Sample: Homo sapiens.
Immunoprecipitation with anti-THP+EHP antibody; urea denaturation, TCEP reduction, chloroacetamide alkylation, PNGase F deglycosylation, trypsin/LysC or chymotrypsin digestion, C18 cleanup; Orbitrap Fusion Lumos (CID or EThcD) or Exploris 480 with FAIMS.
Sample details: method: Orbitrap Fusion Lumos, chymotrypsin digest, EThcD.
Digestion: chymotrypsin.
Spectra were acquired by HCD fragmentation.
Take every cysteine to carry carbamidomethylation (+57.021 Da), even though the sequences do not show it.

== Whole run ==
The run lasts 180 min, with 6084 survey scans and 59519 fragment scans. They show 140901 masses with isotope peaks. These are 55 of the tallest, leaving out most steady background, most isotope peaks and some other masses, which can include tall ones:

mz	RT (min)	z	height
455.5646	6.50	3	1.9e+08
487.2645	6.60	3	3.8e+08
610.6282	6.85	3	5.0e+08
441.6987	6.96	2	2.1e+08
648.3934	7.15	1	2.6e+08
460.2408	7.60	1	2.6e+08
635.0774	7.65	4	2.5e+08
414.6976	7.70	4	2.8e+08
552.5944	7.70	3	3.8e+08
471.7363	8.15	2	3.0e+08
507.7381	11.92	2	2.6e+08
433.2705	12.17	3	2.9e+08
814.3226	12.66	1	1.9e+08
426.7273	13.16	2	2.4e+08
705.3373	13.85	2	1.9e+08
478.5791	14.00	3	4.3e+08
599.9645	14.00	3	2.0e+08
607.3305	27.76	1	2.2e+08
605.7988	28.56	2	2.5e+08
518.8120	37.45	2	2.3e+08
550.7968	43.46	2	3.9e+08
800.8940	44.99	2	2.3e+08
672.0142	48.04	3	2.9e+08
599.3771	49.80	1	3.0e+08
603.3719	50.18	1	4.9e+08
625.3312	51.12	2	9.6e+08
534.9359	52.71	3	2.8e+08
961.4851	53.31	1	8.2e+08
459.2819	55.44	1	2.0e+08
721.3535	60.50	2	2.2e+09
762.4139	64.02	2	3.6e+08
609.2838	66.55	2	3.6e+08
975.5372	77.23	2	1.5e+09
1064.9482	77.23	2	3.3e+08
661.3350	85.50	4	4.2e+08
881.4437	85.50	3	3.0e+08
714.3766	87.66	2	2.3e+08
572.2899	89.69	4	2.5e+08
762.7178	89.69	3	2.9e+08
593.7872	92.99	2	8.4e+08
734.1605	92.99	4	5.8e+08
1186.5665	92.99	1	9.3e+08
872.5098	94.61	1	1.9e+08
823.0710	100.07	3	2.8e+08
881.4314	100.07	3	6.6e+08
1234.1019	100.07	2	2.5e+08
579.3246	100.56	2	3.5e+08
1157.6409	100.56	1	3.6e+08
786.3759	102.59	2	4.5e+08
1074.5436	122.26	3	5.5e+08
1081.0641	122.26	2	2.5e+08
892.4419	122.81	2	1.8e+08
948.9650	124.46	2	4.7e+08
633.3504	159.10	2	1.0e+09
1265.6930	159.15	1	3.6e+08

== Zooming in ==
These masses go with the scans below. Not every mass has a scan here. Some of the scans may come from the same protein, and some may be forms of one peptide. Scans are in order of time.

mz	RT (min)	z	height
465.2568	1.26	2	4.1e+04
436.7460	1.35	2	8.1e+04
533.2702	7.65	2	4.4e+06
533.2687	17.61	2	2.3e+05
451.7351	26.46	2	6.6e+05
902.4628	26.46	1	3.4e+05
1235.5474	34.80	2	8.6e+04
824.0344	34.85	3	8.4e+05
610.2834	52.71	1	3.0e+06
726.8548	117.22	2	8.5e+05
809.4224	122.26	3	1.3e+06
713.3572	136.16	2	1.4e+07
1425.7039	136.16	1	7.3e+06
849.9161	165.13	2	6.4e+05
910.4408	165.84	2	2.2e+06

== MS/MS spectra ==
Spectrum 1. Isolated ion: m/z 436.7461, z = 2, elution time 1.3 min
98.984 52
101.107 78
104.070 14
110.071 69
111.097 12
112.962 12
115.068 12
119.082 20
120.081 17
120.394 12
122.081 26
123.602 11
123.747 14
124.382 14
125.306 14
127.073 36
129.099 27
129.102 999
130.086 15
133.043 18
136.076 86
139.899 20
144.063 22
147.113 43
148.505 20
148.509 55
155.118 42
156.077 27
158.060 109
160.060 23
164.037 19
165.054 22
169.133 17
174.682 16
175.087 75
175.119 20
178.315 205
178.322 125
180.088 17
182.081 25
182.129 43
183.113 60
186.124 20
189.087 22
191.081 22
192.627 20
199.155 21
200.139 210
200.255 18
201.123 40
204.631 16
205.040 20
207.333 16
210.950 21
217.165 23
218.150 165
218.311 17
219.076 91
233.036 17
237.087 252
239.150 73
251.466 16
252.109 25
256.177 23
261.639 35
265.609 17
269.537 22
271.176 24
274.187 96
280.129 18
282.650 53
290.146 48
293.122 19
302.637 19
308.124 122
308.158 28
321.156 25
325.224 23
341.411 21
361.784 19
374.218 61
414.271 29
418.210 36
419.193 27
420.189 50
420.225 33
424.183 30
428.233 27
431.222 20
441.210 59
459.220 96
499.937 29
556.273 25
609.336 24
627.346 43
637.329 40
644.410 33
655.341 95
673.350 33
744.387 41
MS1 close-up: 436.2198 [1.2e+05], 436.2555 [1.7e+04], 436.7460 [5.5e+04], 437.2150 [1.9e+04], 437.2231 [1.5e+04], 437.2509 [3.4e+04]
Labelled peaks:
- 218.150: y2
- 414.271: y4
- 673.350: y7
- 744.387: y8
- 200.139: b2
- 459.220: b5
- 556.273: b6
- 655.341: b7
- 201.123: y2-NH3
- 182.129: b2-H2O
- 183.113: b2-NH3
- 441.210: b5-H2O
- 637.329: b7-H2O
- 101.107: a1
- 431.222: a5
- 627.346: a7
- 428.233: precursor-NH3^2+
- 325.224: PVK internal
Possible peptides:
1) KADGSPVKA (confidence 0.99)
From: Immunoglobulin lambda-1 light chain (P0DOX8) (or a close relative)

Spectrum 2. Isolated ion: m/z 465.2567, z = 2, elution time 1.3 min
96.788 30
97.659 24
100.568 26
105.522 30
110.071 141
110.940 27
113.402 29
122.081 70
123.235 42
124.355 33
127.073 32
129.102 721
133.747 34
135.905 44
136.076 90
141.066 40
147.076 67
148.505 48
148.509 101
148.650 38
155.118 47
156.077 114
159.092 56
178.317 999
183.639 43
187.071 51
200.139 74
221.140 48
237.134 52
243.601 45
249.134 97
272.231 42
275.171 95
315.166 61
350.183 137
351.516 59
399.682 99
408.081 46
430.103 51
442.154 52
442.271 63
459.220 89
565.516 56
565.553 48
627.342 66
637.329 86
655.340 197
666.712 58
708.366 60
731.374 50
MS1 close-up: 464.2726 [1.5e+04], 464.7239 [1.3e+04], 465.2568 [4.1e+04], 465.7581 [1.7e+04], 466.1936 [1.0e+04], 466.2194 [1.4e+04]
Against scan 1, this peptide measures about 57.02 Da heavier. The peaks in common include scan 1's b2, b5 and b7. Shifted by that mass: that scan's y2 to 275.171 (y3 here).
Labelled peaks:
- 147.076: y2
- 275.171: y3
- 200.139: b2
- 315.166: b3
- 459.220: b5
- 655.340: b7
- 637.329: b7-H2O
- 627.342: a7
Possible peptides:
1) KADGSPVKAG (confidence 0.90)
From: Immunoglobulin lambda-1 light chain (P0DOX8) (or a close relative)

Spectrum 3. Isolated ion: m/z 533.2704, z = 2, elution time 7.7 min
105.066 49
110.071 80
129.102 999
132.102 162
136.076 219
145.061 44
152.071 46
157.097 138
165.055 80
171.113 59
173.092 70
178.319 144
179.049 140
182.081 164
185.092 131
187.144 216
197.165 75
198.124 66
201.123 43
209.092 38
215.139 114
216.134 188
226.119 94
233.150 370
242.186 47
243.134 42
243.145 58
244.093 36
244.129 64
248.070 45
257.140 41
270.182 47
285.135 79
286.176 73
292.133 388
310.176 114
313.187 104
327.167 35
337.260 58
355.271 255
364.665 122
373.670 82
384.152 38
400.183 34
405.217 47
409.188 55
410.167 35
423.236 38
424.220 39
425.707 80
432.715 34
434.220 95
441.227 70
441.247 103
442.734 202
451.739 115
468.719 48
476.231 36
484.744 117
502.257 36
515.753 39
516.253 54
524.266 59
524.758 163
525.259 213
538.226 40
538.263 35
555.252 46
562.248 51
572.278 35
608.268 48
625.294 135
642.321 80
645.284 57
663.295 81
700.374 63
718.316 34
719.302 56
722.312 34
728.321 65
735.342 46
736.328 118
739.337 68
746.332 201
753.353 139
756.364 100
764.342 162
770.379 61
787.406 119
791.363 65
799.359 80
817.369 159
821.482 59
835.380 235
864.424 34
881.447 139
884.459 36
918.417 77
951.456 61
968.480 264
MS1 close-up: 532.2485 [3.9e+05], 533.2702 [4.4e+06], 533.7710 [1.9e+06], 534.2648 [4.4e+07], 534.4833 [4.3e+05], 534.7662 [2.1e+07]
Labelled peaks:
- 182.081: y1
- 310.176: y2
- 424.220: y3
- 538.263: y4
- 625.294: y5
- 753.353: y6
- 881.447: y7
- 441.227: y7^2+
- 968.480: y8
- 484.744: y8^2+
- 185.092: b2
- 313.187: b3
- 441.247: b4
- 642.321: b6
- 756.364: b7
- 884.459: b8
- 442.734: b8^2+
- 608.268: y5-NH3
- 735.342: y6-H2O
- 736.328: y6-NH3
- 864.424: y7-NH3
- 432.715: y7-NH3^2+
- 951.456: y8-NH3
- 476.231: y8-NH3^2+
- 423.236: b4-H2O
- 739.337: b7-NH3
- 434.220: b8-NH3^2+
- 157.097: a2
- 524.266: precursor-H2O^2+
- 524.758: precursor-NH3^2+
- 136.076: immonium Y
- 525.259: precursor-NH3^2+ isotope
Possible peptides:
1) PSKQSNNKY (confidence 0.99)
From: Immunoglobulin lambda-1 light chain (P0DOX8) (or a close relative)

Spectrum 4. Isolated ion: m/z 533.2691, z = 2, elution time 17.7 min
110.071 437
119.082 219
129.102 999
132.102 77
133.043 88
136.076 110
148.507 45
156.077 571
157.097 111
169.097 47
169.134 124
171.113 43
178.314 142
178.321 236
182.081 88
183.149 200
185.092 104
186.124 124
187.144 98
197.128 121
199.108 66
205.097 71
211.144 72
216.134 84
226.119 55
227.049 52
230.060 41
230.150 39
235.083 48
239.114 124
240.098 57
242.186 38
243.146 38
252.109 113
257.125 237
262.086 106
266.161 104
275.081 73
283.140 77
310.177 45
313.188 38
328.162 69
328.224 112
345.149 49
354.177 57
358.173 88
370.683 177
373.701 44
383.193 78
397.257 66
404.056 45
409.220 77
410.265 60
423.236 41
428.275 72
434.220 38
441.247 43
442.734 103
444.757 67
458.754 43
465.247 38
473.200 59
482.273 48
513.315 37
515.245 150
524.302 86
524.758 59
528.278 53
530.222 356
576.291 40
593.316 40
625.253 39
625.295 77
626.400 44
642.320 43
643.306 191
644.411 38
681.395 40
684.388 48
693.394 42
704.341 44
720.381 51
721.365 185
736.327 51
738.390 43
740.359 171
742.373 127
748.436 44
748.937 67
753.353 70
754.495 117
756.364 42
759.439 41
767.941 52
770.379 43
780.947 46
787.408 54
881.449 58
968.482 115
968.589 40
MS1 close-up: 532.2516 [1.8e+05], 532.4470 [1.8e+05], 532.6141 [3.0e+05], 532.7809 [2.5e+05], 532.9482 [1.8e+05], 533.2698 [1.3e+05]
The same precursor as scan 3, but 10 min later. The peaks in common include that scan's b7, b8^2+, y1, y2, y5, y6, y7 and y8.
Labelled peaks:
- 182.081: y1
- 310.177: y2
- 625.295: y5
- 753.353: y6
- 881.449: y7
- 968.482: y8
- 185.092: b2
- 313.188: b3
- 441.247: b4
- 528.278: b5
- 642.320: b6
- 756.364: b7
- 442.734: b8^2+
- 736.327: y6-NH3
- 423.236: b4-H2O
- 434.220: b8-NH3^2+
- 157.097: a2
- 524.758: precursor-NH3^2+
- 136.076: immonium Y
Possible peptides:
1) PSKQSNNKY (confidence 0.90)
From: Immunoglobulin lambda-1 light chain (P0DOX8) (or a close relative)

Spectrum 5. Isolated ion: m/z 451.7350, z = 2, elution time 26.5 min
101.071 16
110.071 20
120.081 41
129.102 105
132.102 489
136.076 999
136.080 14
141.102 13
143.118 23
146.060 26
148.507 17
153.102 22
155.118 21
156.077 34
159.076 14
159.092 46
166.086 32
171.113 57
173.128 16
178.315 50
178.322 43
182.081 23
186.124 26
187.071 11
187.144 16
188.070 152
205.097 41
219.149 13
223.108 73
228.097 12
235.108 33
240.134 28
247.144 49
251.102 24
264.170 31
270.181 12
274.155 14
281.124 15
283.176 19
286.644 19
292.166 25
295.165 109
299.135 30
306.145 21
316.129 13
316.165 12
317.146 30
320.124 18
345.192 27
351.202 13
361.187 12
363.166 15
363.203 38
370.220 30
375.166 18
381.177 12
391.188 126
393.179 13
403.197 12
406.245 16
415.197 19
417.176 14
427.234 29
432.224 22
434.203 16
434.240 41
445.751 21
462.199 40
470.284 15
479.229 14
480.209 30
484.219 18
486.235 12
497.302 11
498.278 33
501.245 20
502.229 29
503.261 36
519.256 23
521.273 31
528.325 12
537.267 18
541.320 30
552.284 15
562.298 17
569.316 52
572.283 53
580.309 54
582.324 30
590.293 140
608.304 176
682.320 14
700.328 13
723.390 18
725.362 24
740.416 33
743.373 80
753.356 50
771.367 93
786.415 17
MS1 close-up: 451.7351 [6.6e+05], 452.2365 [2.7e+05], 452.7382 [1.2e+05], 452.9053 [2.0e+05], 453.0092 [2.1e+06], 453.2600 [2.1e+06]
Labelled peaks:
- 132.102: y1
- 295.165: y2
- 292.166: b2
- 363.203: b3
- 434.240: b4
- 521.273: b5
- 608.304: b6
- 771.367: b7
- 274.155: b2-H2O
- 345.192: b3-H2O
- 503.261: b5-H2O
- 590.293: b6-H2O
- 753.356: b7-H2O
- 264.170: a2
- 406.245: a4
- 580.309: a6
- 743.373: a7
- 159.076: AS internal
- 223.108: SY-CO internal
- 235.108: YA internal
- 251.102: SY internal
- 306.145: YAA internal
- 317.146: AASS internal
- 393.179: YAAS internal
- 136.076: immonium Y
Possible peptides:
1) KYAASSYL (confidence 0.99)
From: Immunoglobulin lambda-1 light chain (P0DOX8) (or a close relative)

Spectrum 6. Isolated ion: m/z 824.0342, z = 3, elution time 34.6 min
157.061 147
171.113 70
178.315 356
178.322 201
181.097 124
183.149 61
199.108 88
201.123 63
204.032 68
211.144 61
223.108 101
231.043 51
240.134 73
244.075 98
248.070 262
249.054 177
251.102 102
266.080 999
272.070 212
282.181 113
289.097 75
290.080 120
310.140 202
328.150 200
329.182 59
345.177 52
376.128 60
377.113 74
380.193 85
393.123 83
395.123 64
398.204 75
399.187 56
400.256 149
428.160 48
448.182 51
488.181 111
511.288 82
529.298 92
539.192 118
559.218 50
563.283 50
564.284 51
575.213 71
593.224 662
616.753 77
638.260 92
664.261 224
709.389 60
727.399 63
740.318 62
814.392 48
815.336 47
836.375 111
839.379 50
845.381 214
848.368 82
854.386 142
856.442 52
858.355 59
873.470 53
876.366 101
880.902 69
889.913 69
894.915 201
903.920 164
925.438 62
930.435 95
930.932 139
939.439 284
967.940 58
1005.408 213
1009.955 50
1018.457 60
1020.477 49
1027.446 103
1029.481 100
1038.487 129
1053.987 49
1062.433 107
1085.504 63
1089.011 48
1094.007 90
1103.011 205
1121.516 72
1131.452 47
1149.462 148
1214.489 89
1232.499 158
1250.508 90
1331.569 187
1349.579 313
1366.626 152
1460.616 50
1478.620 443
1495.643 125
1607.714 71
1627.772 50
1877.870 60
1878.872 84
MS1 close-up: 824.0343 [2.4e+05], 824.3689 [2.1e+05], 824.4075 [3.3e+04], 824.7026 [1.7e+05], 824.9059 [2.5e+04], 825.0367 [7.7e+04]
Labelled peaks:
- 266.080: y2
- 395.123: y3
- 593.224: y5
- 664.261: y6
- 1121.516: y10
- 251.102: b2
- 539.192: b4
- 638.260: b5
- 876.366: b7
- 1005.408: b8
- 1062.433: b9
- 1149.462: b10
- 1250.508: b11
- 1349.579: b12
- 1478.620: b13
- 854.386: b15^2+
- 903.920: b16^2+
- 1877.870: b17
- 939.439: b17^2+
- 1038.487: b19^2+
- 1103.011: b20^2+
- 248.070: y2-H2O
- 377.113: y3-H2O
- 575.213: y5-H2O
- 393.123: b3-H2O
- 858.355: b7-H2O
- 1131.452: b10-H2O
- 1232.499: b11-H2O
- 616.753: b11-H2O^2+
- 1331.569: b12-H2O
- 1460.616: b13-H2O
- 845.381: b15-H2O^2+
- 894.915: b16-H2O^2+
- 930.435: b17-H2O^2+
- 930.932: b17-NH3^2+
- 1029.481: b19-H2O^2+
- 1094.007: b20-H2O^2+
- 223.108: a2
- 848.368: a7
- 171.113: VA internal
- 181.097: PT-H2O internal
- 199.108: PT internal
- 201.123: VT internal
- 272.070: EC-H2O internal
- 289.097: CQ internal
- 290.080: EC internal
- 310.140: PTE-H2O internal
- 328.150: PTE internal
- 329.182: QVT internal
- 345.177: GSTV internal
- 376.128: SCQ internal
- 399.187: APTE internal
- 400.256: KTVA internal
- 488.181: PTEC internal
- 1878.872: b17 isotope
Possible peptides:
1) YSCQVTHEGSTVEKTVAPTECS (confidence 0.99)
From: Immunoglobulin lambda-1 light chain (P0DOX8) (or a close relative)

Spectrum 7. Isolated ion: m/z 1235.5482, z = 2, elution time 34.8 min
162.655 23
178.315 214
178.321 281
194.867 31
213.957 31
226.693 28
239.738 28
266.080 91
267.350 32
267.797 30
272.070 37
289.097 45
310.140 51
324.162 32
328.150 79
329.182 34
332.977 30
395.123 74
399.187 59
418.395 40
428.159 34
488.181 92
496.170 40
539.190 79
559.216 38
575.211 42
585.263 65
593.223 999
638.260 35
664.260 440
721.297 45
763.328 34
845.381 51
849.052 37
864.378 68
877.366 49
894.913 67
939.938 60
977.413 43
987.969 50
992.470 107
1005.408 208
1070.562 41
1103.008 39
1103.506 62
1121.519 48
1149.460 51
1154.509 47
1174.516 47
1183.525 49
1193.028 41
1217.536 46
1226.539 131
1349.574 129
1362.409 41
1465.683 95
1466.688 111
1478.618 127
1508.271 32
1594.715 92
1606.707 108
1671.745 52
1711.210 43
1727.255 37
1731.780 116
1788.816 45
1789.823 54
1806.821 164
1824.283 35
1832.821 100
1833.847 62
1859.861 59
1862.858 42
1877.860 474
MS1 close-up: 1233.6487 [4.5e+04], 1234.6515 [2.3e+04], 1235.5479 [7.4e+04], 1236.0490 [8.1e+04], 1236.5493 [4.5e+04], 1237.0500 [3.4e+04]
Same neutral mass as scan 6, at another charge and at about the same time. Recurring here: scan 6's b13, b17, b20^2+, y2, y3, y5, y6 and y10.
Labelled peaks:
- 266.080: y2
- 395.123: y3
- 496.170: y4
- 593.223: y5
- 664.260: y6
- 763.328: y7
- 864.378: y8
- 992.470: y9
- 1121.519: y10
- 1465.683: y14
- 1594.715: y15
- 1731.780: y16
- 1832.821: y17
- 539.190: b4
- 638.260: b5
- 1005.408: b8
- 1149.460: b10
- 1349.574: b12
- 1478.618: b13
- 1606.707: b14
- 1806.821: b16
- 1877.860: b17
- 987.969: b18^2+
- 1103.008: b20^2+
- 575.211: y5-H2O
- 1103.506: y10-H2O
- 721.297: b6-H2O
- 845.381: b15-H2O^2+
- 1788.816: b16-H2O
- 894.913: b16-H2O^2+
- 1859.861: b17-H2O
- 1174.516: b21-NH3^2+
- 977.413: a8
- 1226.539: precursor-H2O^2+
- 289.097: CQ internal
- 310.140: PTE-H2O internal
- 328.150: PTE internal
- 329.182: QVT internal
- 399.187: APTE internal
- 488.181: PTEC internal
- 1466.688: y14 isotope
- 1789.823: b16-H2O isotope
Possible peptides:
1) YSCQVTHEGSTVEKTVAPTECS (confidence 0.99)
From: Immunoglobulin lambda-1 light chain (P0DOX8) (or a close relative)

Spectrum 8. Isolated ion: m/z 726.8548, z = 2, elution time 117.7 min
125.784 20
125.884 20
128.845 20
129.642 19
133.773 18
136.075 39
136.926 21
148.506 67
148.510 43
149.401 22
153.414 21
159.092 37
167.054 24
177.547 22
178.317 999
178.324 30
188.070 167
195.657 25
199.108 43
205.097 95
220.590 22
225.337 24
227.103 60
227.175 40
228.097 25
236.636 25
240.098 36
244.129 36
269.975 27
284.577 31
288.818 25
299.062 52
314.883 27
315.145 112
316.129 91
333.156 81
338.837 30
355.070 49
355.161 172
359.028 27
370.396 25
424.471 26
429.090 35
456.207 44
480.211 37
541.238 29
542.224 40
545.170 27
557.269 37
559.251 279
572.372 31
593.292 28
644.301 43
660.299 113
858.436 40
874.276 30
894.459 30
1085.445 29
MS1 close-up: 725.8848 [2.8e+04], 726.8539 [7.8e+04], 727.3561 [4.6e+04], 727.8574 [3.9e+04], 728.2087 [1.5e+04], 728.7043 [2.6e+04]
Labelled peaks:
- 205.097: y1
- 333.156: y2
- 559.251: y4
- 660.299: y5
- 480.211: b5
- 593.292: b6
- 894.459: b9
- 315.145: y2-H2O
- 316.129: y2-NH3
- 541.238: y4-H2O
- 542.224: y4-NH3
- 355.161: PEQ internal
- 456.207: TPEQ internal
- 136.075: immonium Y
- 159.092: immonium W
Possible peptides:
1) AASSYLSLTPEQW (confidence 0.99)
From: Immunoglobulin lambda-1 light chain (P0DOX8) (or a close relative)

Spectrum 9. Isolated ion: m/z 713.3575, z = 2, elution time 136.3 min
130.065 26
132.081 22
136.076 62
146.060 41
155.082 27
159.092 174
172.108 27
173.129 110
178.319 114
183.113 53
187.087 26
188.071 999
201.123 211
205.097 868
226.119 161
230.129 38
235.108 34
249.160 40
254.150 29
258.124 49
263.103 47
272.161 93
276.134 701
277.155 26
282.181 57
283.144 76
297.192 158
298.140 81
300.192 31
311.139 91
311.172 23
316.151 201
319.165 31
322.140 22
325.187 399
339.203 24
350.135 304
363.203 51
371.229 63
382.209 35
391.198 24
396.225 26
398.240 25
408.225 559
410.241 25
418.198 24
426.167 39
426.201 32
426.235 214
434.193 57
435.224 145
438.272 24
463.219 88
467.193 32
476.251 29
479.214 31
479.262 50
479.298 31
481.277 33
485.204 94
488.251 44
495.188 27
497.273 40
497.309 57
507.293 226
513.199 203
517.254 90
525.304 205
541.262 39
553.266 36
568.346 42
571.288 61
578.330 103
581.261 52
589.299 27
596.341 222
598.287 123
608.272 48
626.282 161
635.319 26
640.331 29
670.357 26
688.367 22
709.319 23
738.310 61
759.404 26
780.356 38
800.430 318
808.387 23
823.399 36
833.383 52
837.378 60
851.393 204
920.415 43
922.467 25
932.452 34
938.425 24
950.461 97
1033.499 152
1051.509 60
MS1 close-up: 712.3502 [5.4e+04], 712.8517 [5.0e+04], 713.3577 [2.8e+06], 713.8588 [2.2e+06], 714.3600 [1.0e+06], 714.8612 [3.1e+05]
Labelled peaks:
- 205.097: y1
- 276.134: y2
- 476.251: y4
- 800.430: y8
- 201.123: b2
- 316.151: b3
- 463.219: b4
- 626.282: b5
- 780.356: b7
- 851.393: b8
- 950.461: b9
- 1051.509: b10
- 187.087: y1-H2O
- 258.124: y2-H2O
- 183.113: b2-H2O
- 298.140: b3-H2O
- 608.272: b5-H2O
- 833.383: b8-H2O
- 932.452: b9-H2O
- 1033.499: b10-H2O
- 173.129: a2
- 435.224: a4
- 598.287: a5
- 823.399: a8
- 922.467: a9
- 226.119: PGA internal
- 254.150: AVT-H2O internal
- 272.161: AVT internal
- 282.181: VTV-H2O internal
- 300.192: VTV internal
- 325.187: PGAV internal
- 350.135: SDF internal
- 371.229: AVTV internal
- 426.167: DFY internal
- 426.235: PGAVT internal
- 513.199: SDFY internal
- 525.304: PGAVTV internal
- 136.076: immonium Y
- 159.092: immonium W
Possible peptides:
1) ISDFYPGAVTVAW (confidence 0.99)
From: Immunoglobulin lambda-1 light chain (P0DOX8) (or a close relative)

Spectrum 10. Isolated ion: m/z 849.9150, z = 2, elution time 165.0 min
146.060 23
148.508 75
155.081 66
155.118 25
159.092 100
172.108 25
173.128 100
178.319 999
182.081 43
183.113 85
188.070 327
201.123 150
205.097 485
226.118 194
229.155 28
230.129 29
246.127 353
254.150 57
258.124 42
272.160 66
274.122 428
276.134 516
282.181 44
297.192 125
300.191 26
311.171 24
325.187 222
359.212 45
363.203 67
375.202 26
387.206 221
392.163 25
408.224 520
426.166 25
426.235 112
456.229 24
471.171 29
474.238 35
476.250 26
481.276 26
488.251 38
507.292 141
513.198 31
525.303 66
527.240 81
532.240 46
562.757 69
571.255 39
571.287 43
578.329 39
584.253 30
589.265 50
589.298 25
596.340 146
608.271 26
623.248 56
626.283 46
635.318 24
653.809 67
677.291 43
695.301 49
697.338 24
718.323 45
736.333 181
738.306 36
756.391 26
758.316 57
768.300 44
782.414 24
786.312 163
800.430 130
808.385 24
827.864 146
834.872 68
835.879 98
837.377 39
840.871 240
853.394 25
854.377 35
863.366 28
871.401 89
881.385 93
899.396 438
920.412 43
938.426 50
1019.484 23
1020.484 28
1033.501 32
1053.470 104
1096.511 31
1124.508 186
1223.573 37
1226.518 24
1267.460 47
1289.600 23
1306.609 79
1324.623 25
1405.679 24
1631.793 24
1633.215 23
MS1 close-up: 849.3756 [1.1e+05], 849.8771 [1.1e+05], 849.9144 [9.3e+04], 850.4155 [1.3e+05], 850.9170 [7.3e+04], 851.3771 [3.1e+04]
Against scan 9, the neutral mass is about 273.12 Da heavier. Shared peaks include that scan's y1, y2, y4 and y8. Shifted by that mass: that scan's b2 to 474.238 (b4 here), b3 to 589.265 (b5 here), b4 to 736.333 (b6 here), b5 to 899.396 (b7 here), b7 to 1053.470 (b9 here).
Labelled peaks:
- 205.097: y1
- 276.134: y2
- 375.202: y3
- 476.250: y4
- 800.430: y8
- 274.122: b2
- 387.206: b3
- 474.238: b4
- 589.265: b5
- 736.333: b6
- 899.396: b7
- 1053.470: b9
- 1124.508: b10
- 1223.573: b11
- 1324.623: b12
- 258.124: y2-H2O
- 782.414: y8-H2O
- 456.229: b4-H2O
- 571.255: b5-H2O
- 718.323: b6-H2O
- 881.385: b7-H2O
- 1306.609: b12-H2O
- 1405.679: b13-H2O
- 246.127: a2
- 359.212: a3
- 871.401: a7
- 1096.511: a10
- 226.118: PGA internal
- 254.150: AVT-H2O internal
- 272.160: AVT internal
- 282.181: VTV-H2O internal
- 300.191: VTV internal
- 325.187: PGAV internal
- 426.166: DFY internal
- 426.235: PGAVT internal
- 513.198: SDFY internal
- 525.303: PGAVTV internal
- 159.092: immonium W
Possible peptides:
1) CLISDFYPGAVTVAW (confidence 0.99)
From: Immunoglobulin lambda-1 light chain (P0DOX8) (or a close relative)

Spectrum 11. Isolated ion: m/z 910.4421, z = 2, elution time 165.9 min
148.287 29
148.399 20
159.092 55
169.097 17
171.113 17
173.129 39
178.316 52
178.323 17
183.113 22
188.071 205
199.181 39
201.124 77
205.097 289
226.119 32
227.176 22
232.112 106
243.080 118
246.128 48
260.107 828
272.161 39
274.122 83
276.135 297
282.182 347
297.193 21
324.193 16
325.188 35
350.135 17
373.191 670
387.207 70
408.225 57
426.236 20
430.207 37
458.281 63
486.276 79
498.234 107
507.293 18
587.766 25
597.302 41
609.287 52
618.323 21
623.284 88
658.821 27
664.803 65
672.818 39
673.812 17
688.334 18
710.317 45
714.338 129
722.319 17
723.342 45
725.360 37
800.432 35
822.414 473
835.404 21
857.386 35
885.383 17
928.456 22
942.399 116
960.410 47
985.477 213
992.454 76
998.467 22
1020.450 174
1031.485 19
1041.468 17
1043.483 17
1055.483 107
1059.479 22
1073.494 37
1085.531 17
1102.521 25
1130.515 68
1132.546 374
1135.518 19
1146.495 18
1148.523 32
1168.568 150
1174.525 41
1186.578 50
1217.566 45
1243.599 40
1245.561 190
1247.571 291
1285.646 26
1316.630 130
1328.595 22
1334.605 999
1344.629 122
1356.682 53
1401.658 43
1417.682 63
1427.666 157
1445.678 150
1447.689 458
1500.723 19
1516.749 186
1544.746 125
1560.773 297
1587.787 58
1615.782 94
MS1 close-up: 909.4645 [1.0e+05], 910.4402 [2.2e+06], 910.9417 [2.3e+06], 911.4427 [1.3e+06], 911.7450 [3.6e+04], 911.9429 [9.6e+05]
Labelled peaks: -
Possible peptides: not identified

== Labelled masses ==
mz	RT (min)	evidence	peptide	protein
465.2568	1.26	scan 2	KADGSPVKAG	Immunoglobulin lambda-1 light chain (P0DOX8) (or a close relative)
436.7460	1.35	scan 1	KADGSPVKA	Immunoglobulin lambda-1 light chain (P0DOX8) (or a close relative)
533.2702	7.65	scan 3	PSKQSNNKY	Immunoglobulin lambda-1 light chain (P0DOX8) (or a close relative)
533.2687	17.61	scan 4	PSKQSNNKY	Immunoglobulin lambda-1 light chain (P0DOX8) (or a close relative)
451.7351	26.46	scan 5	KYAASSYL	Immunoglobulin lambda-1 light chain (P0DOX8) (or a close relative)
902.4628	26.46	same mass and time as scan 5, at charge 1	KYAASSYL	Immunoglobulin lambda-1 light chain (P0DOX8) (or a close relative)
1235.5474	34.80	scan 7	YSCQVTHEGSTVEKTVAPTECS	Immunoglobulin lambda-1 light chain (P0DOX8) (or a close relative)
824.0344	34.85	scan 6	YSCQVTHEGSTVEKTVAPTECS	Immunoglobulin lambda-1 light chain (P0DOX8) (or a close relative)
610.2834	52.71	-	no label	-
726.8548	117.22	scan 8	AASSYLSLTPEQW	Immunoglobulin lambda-1 light chain (P0DOX8) (or a close relative)
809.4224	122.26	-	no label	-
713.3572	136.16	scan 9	ISDFYPGAVTVAW	Immunoglobulin lambda-1 light chain (P0DOX8) (or a close relative)
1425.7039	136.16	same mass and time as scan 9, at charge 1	ISDFYPGAVTVAW	Immunoglobulin lambda-1 light chain (P0DOX8) (or a close relative)
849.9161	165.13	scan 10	CLISDFYPGAVTVAW	Immunoglobulin lambda-1 light chain (P0DOX8) (or a close relative)
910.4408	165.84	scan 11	no label	-

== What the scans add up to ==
- Scans 1, 2, 3, 4, 5, 6, 7, 8, 9 and 10: 8 peptides of Immunoglobulin lambda-1 light chain (P0DOX8). These scans cover residues 138-162, 168-189 and 195-216 of its 216 residues. Each could also come from a close relative.